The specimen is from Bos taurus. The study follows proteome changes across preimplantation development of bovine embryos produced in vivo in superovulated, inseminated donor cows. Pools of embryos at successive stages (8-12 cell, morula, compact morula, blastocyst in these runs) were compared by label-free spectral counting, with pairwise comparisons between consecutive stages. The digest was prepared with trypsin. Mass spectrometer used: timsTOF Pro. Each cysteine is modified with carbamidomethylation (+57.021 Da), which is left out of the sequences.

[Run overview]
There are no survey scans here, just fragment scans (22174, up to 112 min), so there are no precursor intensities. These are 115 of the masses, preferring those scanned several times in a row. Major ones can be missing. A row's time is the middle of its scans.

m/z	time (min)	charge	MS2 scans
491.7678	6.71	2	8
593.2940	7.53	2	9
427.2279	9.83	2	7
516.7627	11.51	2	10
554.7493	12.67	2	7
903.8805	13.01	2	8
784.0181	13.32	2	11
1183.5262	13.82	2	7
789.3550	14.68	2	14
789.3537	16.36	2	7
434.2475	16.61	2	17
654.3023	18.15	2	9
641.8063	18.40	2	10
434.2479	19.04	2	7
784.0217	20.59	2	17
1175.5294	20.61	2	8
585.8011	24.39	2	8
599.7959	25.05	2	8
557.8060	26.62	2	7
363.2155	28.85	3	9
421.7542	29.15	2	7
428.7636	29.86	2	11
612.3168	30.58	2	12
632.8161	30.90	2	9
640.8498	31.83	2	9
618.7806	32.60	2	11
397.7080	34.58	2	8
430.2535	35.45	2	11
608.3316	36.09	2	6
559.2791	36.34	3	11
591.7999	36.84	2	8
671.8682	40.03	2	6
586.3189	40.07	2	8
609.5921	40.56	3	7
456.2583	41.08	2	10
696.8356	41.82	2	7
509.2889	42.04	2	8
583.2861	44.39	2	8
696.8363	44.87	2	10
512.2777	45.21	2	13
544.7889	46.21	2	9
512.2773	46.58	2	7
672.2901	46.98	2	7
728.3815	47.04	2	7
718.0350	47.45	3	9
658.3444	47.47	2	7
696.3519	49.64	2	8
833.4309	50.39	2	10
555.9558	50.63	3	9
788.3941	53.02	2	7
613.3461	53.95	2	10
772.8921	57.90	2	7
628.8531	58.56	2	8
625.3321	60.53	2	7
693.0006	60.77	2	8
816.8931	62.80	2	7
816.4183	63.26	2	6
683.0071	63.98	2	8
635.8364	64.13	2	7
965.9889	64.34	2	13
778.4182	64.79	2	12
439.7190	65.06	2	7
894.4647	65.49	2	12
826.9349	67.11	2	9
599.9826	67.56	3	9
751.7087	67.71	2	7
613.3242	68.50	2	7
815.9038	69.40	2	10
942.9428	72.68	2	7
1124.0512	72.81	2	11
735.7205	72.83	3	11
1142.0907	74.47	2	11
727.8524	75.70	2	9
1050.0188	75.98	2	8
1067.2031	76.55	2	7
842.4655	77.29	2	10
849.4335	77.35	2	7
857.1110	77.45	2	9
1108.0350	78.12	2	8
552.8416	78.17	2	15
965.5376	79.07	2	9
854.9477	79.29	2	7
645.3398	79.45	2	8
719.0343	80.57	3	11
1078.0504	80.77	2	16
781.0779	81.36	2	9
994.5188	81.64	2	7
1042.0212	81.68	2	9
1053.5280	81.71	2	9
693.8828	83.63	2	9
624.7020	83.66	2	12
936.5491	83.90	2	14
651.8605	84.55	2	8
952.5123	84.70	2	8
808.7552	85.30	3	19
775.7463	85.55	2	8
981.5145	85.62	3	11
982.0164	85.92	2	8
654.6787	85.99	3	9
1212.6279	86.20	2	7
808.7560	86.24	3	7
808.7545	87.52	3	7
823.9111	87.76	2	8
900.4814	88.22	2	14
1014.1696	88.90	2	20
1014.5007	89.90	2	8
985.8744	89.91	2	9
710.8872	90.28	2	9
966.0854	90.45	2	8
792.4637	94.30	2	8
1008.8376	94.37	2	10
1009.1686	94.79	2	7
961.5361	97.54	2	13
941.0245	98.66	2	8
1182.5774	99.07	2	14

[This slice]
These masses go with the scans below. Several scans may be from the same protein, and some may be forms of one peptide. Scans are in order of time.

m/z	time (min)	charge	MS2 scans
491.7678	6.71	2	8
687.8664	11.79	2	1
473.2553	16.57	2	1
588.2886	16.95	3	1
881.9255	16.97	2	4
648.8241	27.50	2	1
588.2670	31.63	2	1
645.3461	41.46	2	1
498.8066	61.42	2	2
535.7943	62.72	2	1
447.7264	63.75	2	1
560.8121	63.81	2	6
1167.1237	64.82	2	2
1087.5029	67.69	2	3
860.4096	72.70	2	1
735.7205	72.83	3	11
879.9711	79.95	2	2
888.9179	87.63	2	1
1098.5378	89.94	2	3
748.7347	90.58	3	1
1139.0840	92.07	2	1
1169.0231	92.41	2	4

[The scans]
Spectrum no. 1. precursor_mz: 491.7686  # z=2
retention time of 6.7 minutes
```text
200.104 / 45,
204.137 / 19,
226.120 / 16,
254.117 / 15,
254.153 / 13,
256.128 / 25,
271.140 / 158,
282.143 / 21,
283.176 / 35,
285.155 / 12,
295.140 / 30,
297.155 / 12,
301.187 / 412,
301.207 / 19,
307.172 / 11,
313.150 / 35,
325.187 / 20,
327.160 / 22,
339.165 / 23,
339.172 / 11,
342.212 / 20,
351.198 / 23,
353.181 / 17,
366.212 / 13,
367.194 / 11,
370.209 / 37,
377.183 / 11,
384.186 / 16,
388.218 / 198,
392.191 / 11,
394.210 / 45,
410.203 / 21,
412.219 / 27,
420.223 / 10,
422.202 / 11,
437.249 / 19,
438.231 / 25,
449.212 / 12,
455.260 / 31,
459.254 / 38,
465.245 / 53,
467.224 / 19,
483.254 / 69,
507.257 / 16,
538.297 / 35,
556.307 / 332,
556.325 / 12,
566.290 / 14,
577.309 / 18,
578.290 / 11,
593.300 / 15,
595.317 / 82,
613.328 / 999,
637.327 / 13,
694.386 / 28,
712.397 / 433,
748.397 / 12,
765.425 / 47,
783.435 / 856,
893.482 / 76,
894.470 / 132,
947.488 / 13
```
Candidate sequences:
  AQAVGPASPGK, 99%
From: Oviduct-specific glycoprotein (OVGP1, Q28042)
Peak assignments:
613.328 → y7
783.435 → y9
712.397 → y8
301.187 → y3
556.307 → y6
388.218 → y4
271.140 → b3
894.470 → y10-NH3
595.317 → b7
893.482 → y10-H2O
483.254 → precursor-NH3(2+)
765.425 → y9-H2O
200.104 → b2
459.254 → y5
370.209 → b4
313.150 → GPAS internal
538.297 → y6-H2O
283.176 → y3-H2O
694.386 → y8-H2O
256.128 → PAS internal
410.203 → b5-NH3
325.187 → AVGP internal
342.212 → a4
204.137 → y2
577.309 → b7-H2O
353.181 → b4-NH3
507.257 → b6-NH3
226.120 → GPA internal
254.117 → b3-NH3
578.290 → b7-NH3
307.172 → y7(2+)

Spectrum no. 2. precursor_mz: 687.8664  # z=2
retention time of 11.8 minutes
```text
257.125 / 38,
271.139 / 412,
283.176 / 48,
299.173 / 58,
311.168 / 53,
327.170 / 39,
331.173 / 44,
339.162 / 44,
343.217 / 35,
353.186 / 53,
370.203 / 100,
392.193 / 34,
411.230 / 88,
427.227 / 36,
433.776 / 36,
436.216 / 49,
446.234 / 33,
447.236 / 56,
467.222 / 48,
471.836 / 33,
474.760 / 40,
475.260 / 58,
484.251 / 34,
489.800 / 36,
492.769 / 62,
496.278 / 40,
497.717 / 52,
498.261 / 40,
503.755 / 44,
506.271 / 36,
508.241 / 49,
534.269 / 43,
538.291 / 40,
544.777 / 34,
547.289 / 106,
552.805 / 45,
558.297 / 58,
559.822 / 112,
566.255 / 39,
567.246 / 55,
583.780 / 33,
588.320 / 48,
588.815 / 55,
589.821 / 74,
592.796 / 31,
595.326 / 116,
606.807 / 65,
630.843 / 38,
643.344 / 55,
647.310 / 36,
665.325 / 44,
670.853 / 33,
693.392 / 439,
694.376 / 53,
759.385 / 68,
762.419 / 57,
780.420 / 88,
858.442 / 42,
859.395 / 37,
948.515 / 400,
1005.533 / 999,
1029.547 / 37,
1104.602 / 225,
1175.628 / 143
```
Against scan 1, this peptide measures about 392.20 Da heavier. Recurring here: scan 1's b3, b4 and b7. Moved by the same mass: that scan's y3 to 693.392 (y6 here), y4 to 780.420 (y7 here), y6 to 948.515 (y9 here), y7 to 1005.533 (y10 here), y8 to 1104.602 (y11 here).
Candidate sequences:
  AQAVGPASPGKYTK, 99%
From: Oviduct-specific glycoprotein (OVGP1, Q28042)
Peak assignments:
1005.533 → y10
693.392 → y6
271.139 → b3
948.515 → y9
1104.602 → y11
1175.628 → y12
595.326 → b7
547.289 → PGKYT internal
370.203 → b4
411.230 → y3
780.420 → y7
299.173 → QAV internal
762.419 → y7-H2O
588.815 → y12(2+) 13C
643.344 → y13-H2O(2+)
353.186 → b4-NH3
283.176 → PGK internal
588.320 → y12(2+)
552.805 → y11(2+)
665.325 → b8-NH3
474.760 → y9(2+)
427.227 → b5
506.271 → b6-H2O

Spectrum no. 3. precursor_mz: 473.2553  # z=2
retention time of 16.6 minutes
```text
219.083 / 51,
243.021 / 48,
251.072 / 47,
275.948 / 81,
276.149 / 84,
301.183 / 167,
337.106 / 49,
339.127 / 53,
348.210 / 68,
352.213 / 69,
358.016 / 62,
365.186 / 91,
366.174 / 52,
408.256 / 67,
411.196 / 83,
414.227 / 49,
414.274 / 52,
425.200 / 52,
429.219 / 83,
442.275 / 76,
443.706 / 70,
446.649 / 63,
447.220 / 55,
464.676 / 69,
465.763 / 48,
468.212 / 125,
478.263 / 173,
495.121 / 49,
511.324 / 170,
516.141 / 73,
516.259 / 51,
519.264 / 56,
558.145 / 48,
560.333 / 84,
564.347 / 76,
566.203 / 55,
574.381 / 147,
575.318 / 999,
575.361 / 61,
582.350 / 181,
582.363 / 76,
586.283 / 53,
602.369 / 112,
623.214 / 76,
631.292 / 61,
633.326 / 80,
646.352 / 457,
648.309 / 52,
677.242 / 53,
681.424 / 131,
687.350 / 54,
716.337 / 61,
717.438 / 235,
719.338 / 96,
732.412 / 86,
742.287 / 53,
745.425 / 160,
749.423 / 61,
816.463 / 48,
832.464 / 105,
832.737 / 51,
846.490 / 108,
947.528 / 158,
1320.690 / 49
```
Candidate sequences:
  EAVAPIM(+15.99)AK, 99%
From: Lysosomal thioesterase PPT2 (PPT2, Q1JQA0)
Peak assignments:
575.318 → y5
646.352 → y6
478.263 → y4
511.324 → y5-CH4SO
301.183 → y3-CH4SO
745.425 → y7
681.424 → y7-CH4SO
365.186 → y3
816.463 → y8

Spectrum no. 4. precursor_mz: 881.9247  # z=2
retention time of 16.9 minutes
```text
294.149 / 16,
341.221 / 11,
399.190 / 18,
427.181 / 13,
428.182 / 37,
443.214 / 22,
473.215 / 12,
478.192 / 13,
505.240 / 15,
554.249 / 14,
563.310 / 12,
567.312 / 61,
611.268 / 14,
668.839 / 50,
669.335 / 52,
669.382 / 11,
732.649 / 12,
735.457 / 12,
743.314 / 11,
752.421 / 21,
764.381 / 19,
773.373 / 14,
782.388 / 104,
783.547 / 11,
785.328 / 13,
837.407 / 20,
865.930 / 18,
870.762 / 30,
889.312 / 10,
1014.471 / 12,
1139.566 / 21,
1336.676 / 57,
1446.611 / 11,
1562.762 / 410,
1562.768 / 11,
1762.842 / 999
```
Candidate sequences:
  AEPEPTEGAEGKPEPPK, 90%
From: Brain acid soluble protein 1 (BASP1, P80724)
Peak assignments:
1762.842 → precursor
567.312 → y5
1336.676 → y13
669.335 → y13(2+) 13C
668.839 → y13(2+)
752.421 → y7
837.407 → y16-H2O(2+)
773.373 → y15-NH3(2+)
427.181 → b4
1562.768 → y15
341.221 → y3

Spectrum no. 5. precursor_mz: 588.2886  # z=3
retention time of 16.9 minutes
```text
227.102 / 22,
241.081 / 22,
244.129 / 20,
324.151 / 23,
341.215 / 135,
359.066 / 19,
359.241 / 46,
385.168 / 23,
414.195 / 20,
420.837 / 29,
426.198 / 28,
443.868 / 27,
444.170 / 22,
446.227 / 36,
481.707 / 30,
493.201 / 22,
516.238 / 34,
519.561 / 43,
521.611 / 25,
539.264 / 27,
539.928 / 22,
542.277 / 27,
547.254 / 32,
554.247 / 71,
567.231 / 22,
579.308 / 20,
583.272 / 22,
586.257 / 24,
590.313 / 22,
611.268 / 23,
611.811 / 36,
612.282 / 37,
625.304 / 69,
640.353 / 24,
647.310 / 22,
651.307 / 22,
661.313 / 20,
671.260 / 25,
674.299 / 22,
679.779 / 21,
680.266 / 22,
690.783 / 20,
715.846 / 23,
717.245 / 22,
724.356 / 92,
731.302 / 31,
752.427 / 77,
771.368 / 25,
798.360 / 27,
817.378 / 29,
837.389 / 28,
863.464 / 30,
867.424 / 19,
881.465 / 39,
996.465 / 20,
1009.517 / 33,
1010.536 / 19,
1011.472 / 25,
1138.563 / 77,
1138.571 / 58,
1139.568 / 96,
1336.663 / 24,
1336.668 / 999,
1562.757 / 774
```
The same neutral mass as scan 4, in a different charge state and at about the same time. The peaks in common include that scan's y3, y7, y13 and y15.
Candidate sequences:
  AEPEPTEGAEGKPEPPK, 99%
From: Brain acid soluble protein 1 (BASP1, P80724)
Peak assignments:
1336.668 → y13
1562.757 → y15
341.215 → y3
724.356 → y14-H2O(2+)
752.427 → y7
1138.571 → y11
881.465 → y8
1009.517 → y10
863.464 → y8-H2O
837.389 → y16-H2O(2+)
324.151 → PEP internal
385.168 → PTEG internal
611.268 → PEPTEG internal
647.310 → b13(2+)
227.102 → EP internal

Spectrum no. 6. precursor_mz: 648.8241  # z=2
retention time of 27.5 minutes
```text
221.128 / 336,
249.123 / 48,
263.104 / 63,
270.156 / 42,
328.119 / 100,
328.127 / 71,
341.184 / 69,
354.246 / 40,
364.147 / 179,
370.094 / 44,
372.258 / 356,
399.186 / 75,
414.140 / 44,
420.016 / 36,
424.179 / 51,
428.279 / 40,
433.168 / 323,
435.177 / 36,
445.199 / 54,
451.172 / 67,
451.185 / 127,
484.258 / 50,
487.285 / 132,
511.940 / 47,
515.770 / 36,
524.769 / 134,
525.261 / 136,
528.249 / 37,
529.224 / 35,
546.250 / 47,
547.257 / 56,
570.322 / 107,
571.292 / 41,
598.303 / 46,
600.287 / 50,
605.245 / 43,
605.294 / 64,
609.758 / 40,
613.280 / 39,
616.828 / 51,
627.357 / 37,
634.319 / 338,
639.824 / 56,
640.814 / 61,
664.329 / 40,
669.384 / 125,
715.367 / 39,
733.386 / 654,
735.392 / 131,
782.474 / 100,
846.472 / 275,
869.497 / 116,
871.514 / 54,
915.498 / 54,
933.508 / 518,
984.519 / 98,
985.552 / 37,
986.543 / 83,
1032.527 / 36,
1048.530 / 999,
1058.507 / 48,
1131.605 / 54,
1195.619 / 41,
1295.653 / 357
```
Candidate sequences:
  TFDSIVM(+15.99)DPKK, 99%
From: Protein disulfide-isomerase A4 (PDIA4, Q29RV1)
Peak assignments:
1048.530 → y9
733.386 → y6
933.508 → y8
372.258 → y3
634.319 → y5
221.128 → a2
433.168 → b4-H2O
846.472 → y7
364.147 → b3
524.769 → y9(2+)
487.285 → y4
451.185 → b4
570.322 → y5-CH4SO
782.474 → y7-CH4SO
263.104 → FD internal
639.824 → precursor-H2O(2+)
915.498 → y8-H2O
1131.605 → y10-CH4SO
616.828 → precursor-CH4SO(2+)
249.123 → b2
546.250 → b5-H2O
598.303 → y10(2+)
354.246 → y3-H2O

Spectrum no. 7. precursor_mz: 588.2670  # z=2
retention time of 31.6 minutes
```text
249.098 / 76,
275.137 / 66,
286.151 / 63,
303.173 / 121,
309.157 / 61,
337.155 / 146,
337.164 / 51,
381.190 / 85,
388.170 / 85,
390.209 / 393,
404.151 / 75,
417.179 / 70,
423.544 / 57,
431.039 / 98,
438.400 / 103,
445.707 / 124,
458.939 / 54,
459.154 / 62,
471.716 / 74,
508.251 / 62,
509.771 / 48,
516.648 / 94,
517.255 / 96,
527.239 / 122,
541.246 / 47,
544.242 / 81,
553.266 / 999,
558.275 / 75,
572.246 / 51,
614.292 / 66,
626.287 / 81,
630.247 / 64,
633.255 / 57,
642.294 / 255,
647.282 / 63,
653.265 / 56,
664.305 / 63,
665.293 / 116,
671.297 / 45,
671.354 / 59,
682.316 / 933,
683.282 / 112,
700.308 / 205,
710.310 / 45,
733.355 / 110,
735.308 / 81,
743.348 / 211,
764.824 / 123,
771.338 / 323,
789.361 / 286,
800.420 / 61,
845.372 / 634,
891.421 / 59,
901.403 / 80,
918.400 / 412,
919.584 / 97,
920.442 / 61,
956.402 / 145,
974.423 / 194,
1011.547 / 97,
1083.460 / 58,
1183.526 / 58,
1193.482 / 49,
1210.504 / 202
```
Candidate sequences:
  ADWVGPCSAGR, 45%
From: Putative RNA polymerase II subunit B1 CTD phosphatase RPAP2 (RPAP2, F6RRD7), if the peptide is right
Peak assignments:
390.209 → y4
303.173 → y3
544.242 → y10-NH3(2+)
626.287 → b6
286.151 → y3-NH3
647.282 → y6

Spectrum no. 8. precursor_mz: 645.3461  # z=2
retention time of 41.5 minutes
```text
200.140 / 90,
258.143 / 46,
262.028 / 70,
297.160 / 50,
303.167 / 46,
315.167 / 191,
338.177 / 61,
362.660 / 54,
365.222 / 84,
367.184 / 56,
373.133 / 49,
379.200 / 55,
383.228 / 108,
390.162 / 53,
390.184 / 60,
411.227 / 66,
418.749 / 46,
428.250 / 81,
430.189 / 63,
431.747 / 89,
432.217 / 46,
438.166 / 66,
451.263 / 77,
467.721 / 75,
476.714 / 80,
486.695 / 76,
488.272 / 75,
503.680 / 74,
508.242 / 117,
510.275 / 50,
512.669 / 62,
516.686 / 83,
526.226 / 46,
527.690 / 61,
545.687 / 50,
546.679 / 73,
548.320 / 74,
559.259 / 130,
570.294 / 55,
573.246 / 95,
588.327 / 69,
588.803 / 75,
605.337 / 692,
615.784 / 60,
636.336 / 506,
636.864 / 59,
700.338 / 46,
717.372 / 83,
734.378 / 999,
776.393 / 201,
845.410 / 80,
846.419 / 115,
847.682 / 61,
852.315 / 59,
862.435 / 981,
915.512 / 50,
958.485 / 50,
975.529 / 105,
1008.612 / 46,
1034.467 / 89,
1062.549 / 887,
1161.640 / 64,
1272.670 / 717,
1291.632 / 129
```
Candidate sequences:
  QVSIQEGPLYR, 99%
From: Immunoglobulin superfamily member 3 (IGSF3, F1MJ00)
Peak assignments:
734.378 → y6
862.435 → y7
1062.549 → y9
605.337 → y5
636.336 → precursor-H2O(2+)
315.167 → b3
975.529 → y8
200.140 → a2
428.250 → b4
845.410 → y7-NH3
451.263 → y3
488.272 → y8(2+)
548.320 → y4
411.227 → b4-NH3
1161.640 → y10
338.177 → y2
297.160 → b3-H2O
958.485 → y8-NH3

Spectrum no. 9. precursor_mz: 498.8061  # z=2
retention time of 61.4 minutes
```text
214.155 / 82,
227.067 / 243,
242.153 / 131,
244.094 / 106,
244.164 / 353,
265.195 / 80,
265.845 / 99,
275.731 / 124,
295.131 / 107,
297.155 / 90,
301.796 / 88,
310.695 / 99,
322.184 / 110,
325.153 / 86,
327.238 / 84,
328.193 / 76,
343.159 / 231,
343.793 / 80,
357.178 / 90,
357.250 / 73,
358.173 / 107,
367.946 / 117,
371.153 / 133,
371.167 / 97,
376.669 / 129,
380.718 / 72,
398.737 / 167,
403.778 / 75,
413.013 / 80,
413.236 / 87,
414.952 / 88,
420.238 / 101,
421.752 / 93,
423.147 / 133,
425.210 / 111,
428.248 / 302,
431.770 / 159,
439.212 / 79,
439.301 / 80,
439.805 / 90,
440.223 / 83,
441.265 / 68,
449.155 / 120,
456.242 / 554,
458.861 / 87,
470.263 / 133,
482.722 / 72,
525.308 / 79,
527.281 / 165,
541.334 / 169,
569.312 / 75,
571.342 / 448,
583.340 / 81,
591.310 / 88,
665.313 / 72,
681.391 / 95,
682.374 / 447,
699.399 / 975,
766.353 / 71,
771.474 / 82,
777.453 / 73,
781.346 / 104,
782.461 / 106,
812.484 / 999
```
Candidate sequences:
  ALLQDVLPK, 99%
From: Carbohydrate sulfotransferase (CHST14, A3KMX1)
Peak assignments:
812.484 → y7
699.399 → y6
456.242 → LQDV internal
571.342 → y5
682.374 → y6-NH3
244.164 → y2
343.159 → QDV internal
681.391 → y6-H2O
357.250 → y3

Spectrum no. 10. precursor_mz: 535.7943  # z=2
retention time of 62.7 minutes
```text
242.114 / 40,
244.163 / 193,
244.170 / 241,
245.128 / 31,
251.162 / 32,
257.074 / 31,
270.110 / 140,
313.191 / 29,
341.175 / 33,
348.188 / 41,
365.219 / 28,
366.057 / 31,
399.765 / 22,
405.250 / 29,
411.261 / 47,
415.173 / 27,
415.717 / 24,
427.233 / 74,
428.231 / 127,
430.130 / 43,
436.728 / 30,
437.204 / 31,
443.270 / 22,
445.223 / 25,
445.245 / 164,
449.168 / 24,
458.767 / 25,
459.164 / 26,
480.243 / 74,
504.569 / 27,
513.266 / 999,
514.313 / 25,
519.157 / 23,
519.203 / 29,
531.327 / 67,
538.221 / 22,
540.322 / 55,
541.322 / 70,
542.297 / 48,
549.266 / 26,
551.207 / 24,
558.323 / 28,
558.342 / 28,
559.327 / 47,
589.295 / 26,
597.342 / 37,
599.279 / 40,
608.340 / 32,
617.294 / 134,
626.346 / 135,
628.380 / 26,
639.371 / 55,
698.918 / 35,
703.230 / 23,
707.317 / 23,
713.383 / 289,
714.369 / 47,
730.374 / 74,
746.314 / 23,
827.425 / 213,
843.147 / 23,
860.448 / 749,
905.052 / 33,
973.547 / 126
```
Candidate sequences:
  PLFSLPGDPK, 99%
From: Oviduct-specific glycoprotein (OVGP1, Q28042)
Peak assignments:
513.266 → y5
860.448 → y8
713.383 → y7
827.425 → b8
244.163 → y2
445.245 → b4
270.110 → PGD internal
626.346 → y6
973.547 → y9
427.233 → b4-H2O
540.322 → b5-H2O
348.188 → y7-H2O(2+)
608.340 → y6-H2O
558.323 → b5

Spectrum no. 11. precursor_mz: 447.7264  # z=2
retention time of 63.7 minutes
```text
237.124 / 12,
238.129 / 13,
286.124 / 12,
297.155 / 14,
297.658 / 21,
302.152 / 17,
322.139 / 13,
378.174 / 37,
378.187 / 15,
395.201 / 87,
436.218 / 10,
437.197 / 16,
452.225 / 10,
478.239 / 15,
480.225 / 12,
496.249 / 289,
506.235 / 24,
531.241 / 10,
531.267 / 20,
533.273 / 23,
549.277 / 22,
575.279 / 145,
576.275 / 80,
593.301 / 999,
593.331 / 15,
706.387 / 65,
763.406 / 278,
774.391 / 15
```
Candidate sequences:
  MGLPTYGR, 99%
From: Oviduct-specific glycoprotein (OVGP1, Q28042)
Peak assignments:
593.301 → y5
496.249 → y4
763.406 → y7
395.201 → y3
576.275 → y5-NH3
706.387 → y6
378.174 → y3-NH3
302.152 → b3
478.239 → y4-H2O
297.155 → y5(2+)
322.139 → TYG internal

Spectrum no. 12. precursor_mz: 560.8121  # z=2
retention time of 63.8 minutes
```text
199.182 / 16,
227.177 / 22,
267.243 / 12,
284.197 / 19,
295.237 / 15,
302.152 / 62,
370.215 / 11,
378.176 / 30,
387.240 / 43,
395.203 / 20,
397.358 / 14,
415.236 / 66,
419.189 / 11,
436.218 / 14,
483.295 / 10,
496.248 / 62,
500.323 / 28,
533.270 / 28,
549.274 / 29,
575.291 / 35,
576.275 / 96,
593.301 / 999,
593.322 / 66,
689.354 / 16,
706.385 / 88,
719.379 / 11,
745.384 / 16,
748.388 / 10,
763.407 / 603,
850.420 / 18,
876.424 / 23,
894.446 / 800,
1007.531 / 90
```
Relative to scan 11, this peptide measures about 226.17 Da heavier. The peaks in common include that scan's y3, y4, y5, y6 and y7.
Candidate sequences:
  LLMGLPTYGR, 99%
From: Oviduct-specific glycoprotein (OVGP1, Q28042)
Peak assignments:
593.301 → y5
894.446 → y8
763.407 → y7
576.275 → y5-NH3
1007.531 → y9
706.385 → y6
415.236 → b4
302.152 → LMG internal
496.248 → y4
387.240 → a4
575.291 → y5-H2O
378.176 → y3-NH3
227.177 → b2
395.203 → y3
689.354 → y6-NH3
199.182 → a2
419.189 → PTYG internal

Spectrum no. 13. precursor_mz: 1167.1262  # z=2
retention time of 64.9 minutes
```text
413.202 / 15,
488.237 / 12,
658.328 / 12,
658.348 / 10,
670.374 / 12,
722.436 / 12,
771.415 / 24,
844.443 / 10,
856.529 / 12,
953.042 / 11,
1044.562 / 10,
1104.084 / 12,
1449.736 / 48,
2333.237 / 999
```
Candidate sequences:
  DLTTGLGILPPGGEAVATETHRK, 60%
From: Oviduct-specific glycoprotein (OVGP1, Q28042), if the peptide is right
Peak assignments:
1449.736 → y14
771.415 → b8
413.202 → b4-H2O
670.374 → y5
488.237 → b5
658.348 → b7
1044.562 → y21-NH3(2+)

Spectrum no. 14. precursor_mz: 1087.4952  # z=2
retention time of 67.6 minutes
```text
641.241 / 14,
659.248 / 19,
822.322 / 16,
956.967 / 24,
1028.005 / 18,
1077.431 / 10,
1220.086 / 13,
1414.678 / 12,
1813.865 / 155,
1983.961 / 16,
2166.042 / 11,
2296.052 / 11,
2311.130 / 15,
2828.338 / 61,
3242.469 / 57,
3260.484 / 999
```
Candidate sequences: unknown

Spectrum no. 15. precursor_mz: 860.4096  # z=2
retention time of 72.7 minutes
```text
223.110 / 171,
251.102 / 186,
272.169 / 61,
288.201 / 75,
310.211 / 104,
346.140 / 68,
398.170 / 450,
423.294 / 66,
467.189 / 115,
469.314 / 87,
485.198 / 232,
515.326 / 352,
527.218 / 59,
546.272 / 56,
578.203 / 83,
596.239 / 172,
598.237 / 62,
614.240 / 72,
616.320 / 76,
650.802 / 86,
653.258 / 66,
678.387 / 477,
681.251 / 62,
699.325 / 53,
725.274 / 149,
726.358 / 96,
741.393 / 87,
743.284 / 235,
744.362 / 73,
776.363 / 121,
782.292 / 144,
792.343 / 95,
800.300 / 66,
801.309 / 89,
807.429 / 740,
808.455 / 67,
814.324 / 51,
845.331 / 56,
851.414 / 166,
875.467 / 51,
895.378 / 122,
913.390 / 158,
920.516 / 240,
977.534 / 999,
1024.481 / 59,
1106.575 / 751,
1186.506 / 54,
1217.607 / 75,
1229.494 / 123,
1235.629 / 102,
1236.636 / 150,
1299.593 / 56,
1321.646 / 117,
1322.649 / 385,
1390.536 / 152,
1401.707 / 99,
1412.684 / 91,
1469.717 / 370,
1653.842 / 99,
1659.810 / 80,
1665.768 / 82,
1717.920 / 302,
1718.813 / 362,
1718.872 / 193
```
Candidate sequences:
  SYFSEEGIEYNIIR, 99%
From: Lysosomal acid glucosylceramidase (GBA1, Q2KHZ8)
Peak assignments:
977.534 → y8
1106.575 → y9
807.429 → y6
678.387 → y5
398.170 → b3
1322.649 → y11
1469.717 → y12
515.326 → y4
920.516 → y7
743.284 → b6
485.198 → b4
251.102 → b2
851.414 → precursor-H2O(2+)
913.390 → b8
1236.636 → y10 13C
725.274 → b6-H2O
782.292 → b7-H2O
895.378 → b8-H2O
467.189 → b4-H2O
1235.629 → y10
726.358 → y12-H2O(2+)
288.201 → y2
1217.607 → y10-H2O
614.240 → b5
800.300 → b7

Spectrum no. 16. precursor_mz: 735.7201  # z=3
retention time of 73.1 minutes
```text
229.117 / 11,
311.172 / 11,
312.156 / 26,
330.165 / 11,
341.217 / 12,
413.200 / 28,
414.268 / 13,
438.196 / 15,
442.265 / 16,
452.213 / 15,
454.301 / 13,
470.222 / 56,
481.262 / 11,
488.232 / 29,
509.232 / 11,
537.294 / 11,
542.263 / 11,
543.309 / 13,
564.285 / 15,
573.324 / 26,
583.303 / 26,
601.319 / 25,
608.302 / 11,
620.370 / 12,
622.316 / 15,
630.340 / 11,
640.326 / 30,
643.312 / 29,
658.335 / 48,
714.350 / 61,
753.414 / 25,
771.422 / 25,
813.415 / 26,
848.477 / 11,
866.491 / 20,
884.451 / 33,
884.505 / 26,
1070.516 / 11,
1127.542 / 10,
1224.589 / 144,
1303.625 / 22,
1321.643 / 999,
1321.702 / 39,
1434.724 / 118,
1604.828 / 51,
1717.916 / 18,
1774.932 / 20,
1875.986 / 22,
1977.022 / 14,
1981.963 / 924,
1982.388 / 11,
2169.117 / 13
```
Candidate sequences:
  DLTTGLGILPPGGEAVATETHR, 99%
From: Oviduct-specific glycoprotein (OVGP1, Q28042)
Peak assignments:
1321.643 → y13
1224.589 → y12
1434.724 → y14
714.350 → y6
470.222 → b5-H2O
1604.828 → y16
658.335 → b7
1321.702 → b14
884.451 → y8
640.326 → b7-H2O
643.312 → y5
488.232 → b5
413.200 → b4-H2O
813.415 → y7
583.303 → b6-H2O
312.156 → b3-H2O
573.324 → a6
884.505 → b9
753.414 → b8-H2O
601.319 → b6
771.422 → b8
1303.625 → y13-H2O
1875.986 → y19
866.491 → b9-H2O
1774.932 → y18
1717.916 → y17
438.196 → PPGGE internal
1977.022 → y20
341.217 → GLGI internal
630.340 → a7
330.165 → b3
542.263 → y4
509.232 → PPGGEA internal
229.117 → b2
1070.516 → y10
1127.542 → y11

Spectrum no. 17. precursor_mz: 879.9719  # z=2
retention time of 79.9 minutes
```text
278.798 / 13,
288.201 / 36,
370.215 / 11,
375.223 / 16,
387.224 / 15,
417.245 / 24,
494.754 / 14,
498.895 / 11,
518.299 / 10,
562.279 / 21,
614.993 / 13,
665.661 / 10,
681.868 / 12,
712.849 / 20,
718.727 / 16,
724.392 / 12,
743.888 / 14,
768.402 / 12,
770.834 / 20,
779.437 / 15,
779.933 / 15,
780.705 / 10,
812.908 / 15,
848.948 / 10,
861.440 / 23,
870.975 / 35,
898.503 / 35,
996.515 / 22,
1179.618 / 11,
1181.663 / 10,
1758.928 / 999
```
Candidate sequences:
  SDLVFLADLRPDEIR, 90%
From: Carbohydrate sulfotransferase (CHST14, A3KMX1)
Peak assignments:
1758.928 → precursor
288.201 → y2
898.503 → y7
870.975 → precursor-H2O(2+)
417.245 → y3
861.440 → b8
996.515 → y8-NH3
562.279 → b5
768.402 → y6-NH3
1179.618 → y10-H2O

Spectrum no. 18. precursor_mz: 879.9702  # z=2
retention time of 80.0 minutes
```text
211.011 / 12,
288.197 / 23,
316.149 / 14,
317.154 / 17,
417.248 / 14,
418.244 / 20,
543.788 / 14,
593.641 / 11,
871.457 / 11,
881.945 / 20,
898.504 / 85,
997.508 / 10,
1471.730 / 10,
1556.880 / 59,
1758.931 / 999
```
Candidate sequences:
  SDLVFLADLRPDEIR, 90%
From: Carbohydrate sulfotransferase (CHST14, A3KMX1)
Peak assignments:
1758.931 → precursor
898.504 → y7
1556.880 → y13
417.248 → y3
316.149 → b3
871.457 → precursor-NH3(2+)
1471.730 → b13

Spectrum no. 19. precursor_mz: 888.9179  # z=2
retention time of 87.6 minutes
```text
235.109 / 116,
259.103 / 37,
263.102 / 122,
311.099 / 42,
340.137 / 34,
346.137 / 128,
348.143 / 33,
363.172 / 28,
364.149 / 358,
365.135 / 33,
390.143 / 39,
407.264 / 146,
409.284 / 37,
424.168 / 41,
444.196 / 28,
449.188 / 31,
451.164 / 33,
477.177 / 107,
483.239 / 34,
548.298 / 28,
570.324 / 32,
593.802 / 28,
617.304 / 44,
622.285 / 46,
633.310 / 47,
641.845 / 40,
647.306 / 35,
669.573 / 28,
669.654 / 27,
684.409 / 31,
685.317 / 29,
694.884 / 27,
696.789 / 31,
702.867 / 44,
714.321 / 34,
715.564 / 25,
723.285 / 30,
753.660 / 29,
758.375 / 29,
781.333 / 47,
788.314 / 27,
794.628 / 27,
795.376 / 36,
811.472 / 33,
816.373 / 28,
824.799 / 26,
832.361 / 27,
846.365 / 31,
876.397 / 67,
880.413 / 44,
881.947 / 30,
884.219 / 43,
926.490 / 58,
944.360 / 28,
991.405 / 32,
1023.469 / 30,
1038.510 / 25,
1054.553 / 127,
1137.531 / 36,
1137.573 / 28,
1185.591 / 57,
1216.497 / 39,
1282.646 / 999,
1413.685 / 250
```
Candidate sequences:
  DFTMPMQDQLYFIK, 99%
From: Ovarian and testicular apolipoprotein N (ApoN, Q68RU0)
Peak assignments:
1282.646 → y10
364.149 → b3
1413.685 → y11
407.264 → y3
346.137 → b3-H2O
1054.553 → y8
263.102 → b2
235.109 → a2
477.177 → b4-H2O
926.490 → y7
1185.591 → y9
633.310 → y10-NH3(2+)
811.472 → y6
570.324 → y4
723.285 → b6

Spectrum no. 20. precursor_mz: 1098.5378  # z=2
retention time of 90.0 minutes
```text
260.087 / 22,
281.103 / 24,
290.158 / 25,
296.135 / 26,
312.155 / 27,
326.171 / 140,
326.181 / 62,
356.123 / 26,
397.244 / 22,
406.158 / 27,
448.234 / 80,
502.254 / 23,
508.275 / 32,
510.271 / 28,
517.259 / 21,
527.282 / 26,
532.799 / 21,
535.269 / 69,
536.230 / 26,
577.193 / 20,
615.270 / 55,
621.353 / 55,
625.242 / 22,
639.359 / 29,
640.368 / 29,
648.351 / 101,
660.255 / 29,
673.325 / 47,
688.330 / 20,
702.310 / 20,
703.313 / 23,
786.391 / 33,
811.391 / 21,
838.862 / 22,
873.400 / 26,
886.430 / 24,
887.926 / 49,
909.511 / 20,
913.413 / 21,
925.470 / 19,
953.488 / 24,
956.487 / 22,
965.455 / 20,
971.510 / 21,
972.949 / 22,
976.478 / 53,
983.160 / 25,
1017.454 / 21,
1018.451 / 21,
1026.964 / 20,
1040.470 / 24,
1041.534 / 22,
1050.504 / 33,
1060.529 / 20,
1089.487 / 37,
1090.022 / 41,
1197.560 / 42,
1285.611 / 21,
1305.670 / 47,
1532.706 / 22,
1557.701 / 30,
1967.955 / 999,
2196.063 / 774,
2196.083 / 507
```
Candidate sequences:
  DIPVTIM(+15.99)DVFDQSALSTEAK, 90%
From: Maspardin (SPG21, Q8MJJ1)
Peak assignments:
1967.955 → y18
2196.063 → precursor
326.171 → b3
648.351 → y6
448.234 → y4
535.269 → y5
621.353 → b6-H2O
1090.022 → precursor-NH3(2+)
786.391 → b7
508.275 → b5-H2O
1557.701 → y14
639.359 → b6
886.430 → y16(2+)
517.259 → y5-H2O

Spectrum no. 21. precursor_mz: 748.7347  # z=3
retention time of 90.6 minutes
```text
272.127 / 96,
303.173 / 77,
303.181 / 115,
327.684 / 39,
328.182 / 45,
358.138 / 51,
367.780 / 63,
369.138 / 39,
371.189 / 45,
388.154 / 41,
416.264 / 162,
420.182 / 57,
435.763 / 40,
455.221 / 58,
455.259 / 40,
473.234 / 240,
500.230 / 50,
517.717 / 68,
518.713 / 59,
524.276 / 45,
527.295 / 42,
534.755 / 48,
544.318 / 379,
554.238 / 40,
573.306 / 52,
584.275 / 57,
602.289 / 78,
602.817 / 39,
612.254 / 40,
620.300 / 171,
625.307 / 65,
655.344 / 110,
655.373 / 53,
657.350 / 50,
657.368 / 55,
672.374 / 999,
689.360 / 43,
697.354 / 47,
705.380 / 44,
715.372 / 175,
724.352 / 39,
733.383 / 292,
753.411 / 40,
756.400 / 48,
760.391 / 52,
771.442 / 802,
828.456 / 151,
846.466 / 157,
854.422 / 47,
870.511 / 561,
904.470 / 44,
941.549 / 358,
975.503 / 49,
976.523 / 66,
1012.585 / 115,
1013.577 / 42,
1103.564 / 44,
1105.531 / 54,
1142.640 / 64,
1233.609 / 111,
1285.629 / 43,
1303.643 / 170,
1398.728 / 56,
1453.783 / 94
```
Candidate sequences:
  GAGSSIFILEQEAAVVQQIQR, 99%
From: Alpha-L-iduronidase (IDUA, E1BDR2)
Peak assignments:
672.374 → y5
771.442 → y6
870.511 → y7
544.318 → y4
941.549 → y8
733.383 → b8
473.234 → b6
715.372 → b8-H2O
620.300 → b7
1303.643 → b13
416.264 → y3
846.466 → b9
828.456 → b9-H2O
1012.585 → y9
655.344 → y5-NH3
602.289 → b7-H2O
303.173 → y2
455.221 → b6-H2O
1398.728 → y12
500.230 → LEQE internal
975.503 → b10
756.400 → y13(2+)
371.189 → LEQ internal
328.182 → y5-NH3(2+)
1103.564 → b11
1285.629 → b13-H2O
527.295 → y4-NH3
455.259 → VVQQ internal
435.763 → y7(2+)

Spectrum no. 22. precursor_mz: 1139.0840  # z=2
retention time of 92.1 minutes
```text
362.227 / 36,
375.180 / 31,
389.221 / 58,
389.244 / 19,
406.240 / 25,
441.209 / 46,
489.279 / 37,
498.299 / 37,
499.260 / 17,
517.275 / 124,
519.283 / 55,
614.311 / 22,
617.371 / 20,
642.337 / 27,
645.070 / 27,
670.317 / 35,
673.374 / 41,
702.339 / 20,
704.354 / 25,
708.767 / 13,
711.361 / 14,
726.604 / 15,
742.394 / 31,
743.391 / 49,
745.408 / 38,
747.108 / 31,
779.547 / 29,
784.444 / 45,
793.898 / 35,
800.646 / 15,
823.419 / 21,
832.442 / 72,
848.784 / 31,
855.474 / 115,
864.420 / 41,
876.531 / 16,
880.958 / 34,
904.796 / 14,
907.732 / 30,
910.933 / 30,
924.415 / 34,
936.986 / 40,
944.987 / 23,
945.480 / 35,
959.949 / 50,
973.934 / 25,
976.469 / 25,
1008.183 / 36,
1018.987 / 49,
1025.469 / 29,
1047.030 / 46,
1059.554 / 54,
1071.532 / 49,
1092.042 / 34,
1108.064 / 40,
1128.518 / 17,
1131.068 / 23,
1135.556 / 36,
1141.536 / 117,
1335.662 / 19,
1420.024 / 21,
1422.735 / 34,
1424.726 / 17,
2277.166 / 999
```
Candidate sequences:
  AIGFQPQLSEFQVSLQDLEK, 99%
From: Nuclease EXOG, mitochondrial (EXOG, E1BAZ9)
Peak assignments:
2277.166 → precursor
517.275 → b5
855.474 → b8
832.442 → y7
389.221 → b4
1059.554 → y9
1071.532 → b10
1047.030 → y18(2+)
745.408 → y6
880.958 → y15(2+)
1422.735 → y12
742.394 → b7
944.987 → y16(2+)
614.311 → y5-H2O
823.419 → y14-H2O(2+)
389.244 → y3
1335.662 → y11
499.260 → b5-H2O

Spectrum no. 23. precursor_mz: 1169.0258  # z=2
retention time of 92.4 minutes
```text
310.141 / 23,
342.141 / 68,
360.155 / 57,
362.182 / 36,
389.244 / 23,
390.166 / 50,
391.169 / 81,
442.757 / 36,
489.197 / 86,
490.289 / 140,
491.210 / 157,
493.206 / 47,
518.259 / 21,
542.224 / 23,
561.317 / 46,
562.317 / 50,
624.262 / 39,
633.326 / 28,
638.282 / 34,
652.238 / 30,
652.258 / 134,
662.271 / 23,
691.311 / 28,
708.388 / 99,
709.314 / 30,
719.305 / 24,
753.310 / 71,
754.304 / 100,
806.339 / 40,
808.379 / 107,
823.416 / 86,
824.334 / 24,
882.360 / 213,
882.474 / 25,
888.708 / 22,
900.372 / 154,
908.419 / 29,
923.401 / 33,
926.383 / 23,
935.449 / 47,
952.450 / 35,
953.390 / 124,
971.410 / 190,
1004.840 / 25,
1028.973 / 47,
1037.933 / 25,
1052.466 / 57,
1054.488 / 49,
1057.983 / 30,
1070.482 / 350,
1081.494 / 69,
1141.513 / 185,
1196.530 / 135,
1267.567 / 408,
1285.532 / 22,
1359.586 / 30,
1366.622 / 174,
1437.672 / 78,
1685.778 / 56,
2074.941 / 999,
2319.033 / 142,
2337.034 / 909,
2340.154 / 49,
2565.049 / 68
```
Candidate sequences:
  DFPEYTFAVADEEDFATELK, 99%
From: Protein disulfide-isomerase A4 (PDIA4, Q29RV1)
Peak assignments:
2074.941 → y18
2337.034 → precursor
1267.567 → y11
1070.482 → b9
882.360 → b7-H2O
971.410 → b8
1141.513 → b10
1366.622 → y12
491.210 → PEYT internal
900.372 → b7
490.289 → y4
1196.530 → y10
652.258 → b5
953.390 → b8-H2O
708.388 → y6
823.416 → y7
489.197 → b4
1437.672 → y13
753.310 → b6
1081.494 → y9
342.141 → b3-H2O
360.155 → b3
1052.466 → b9-H2O
1685.778 → y15
390.166 → PEY internal
1028.973 → y18-H2O(2+)
561.317 → y5
624.262 → a5
952.450 → y8
638.282 → PEYTF internal
709.314 → PEYTFA internal
389.244 → y3

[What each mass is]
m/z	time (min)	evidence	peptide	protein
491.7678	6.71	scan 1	AQAVGPASPGK	OVGP1
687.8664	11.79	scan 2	AQAVGPASPGKYTK	OVGP1
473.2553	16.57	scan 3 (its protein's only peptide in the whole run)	EAVAPIM(+15.99)AK	PPT2 (rests on one peptide)
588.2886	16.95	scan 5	AEPEPTEGAEGKPEPPK	BASP1
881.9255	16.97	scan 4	AEPEPTEGAEGKPEPPK	BASP1
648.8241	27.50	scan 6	TFDSIVM(+15.99)DPKK	PDIA4
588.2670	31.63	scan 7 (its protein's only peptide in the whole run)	ADWVGPCSAGR (only a guess)	RPAP2, if the peptide is right (rests on one peptide)
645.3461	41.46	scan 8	QVSIQEGPLYR	IGSF3
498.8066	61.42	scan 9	ALLQDVLPK	CHST14
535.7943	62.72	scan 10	PLFSLPGDPK	OVGP1
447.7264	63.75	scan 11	MGLPTYGR	OVGP1
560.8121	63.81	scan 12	LLMGLPTYGR	OVGP1
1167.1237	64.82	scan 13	DLTTGLGILPPGGEAVATETHRK (uncertain)	OVGP1, if the peptide is right
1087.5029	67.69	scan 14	not assigned	-
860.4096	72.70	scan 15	SYFSEEGIEYNIIR	GBA1
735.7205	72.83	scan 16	DLTTGLGILPPGGEAVATETHR	OVGP1
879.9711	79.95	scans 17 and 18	SDLVFLADLRPDEIR	CHST14
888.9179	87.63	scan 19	DFTMPMQDQLYFIK	ApoN
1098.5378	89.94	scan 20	DIPVTIM(+15.99)DVFDQSALSTEAK	SPG21
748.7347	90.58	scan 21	GAGSSIFILEQEAAVVQQIQR	IDUA
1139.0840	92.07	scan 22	AIGFQPQLSEFQVSLQDLEK	EXOG
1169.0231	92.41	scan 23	DFPEYTFAVADEEDFATELK	PDIA4

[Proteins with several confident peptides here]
- Scans 1, 2, 10, 11, 12 and 16: 6 peptides of Oviduct-specific glycoprotein (OVGP1, Q28042). These scans cover residues 225-234, 253-262, 276-289 and 413-434 of its 537 residues. Scan 13 may belong here too.
- Scans 6 and 23: 2 peptides of Protein disulfide-isomerase A4 (PDIA4, Q29RV1). These scans cover residues 442-461 and 532-542 of its 643 residues.
- Scans 9, 17 and 18: 2 peptides of Carbohydrate sulfotransferase (CHST14, A3KMX1). These scans cover residues 186-200 and 346-354 of its 376 residues.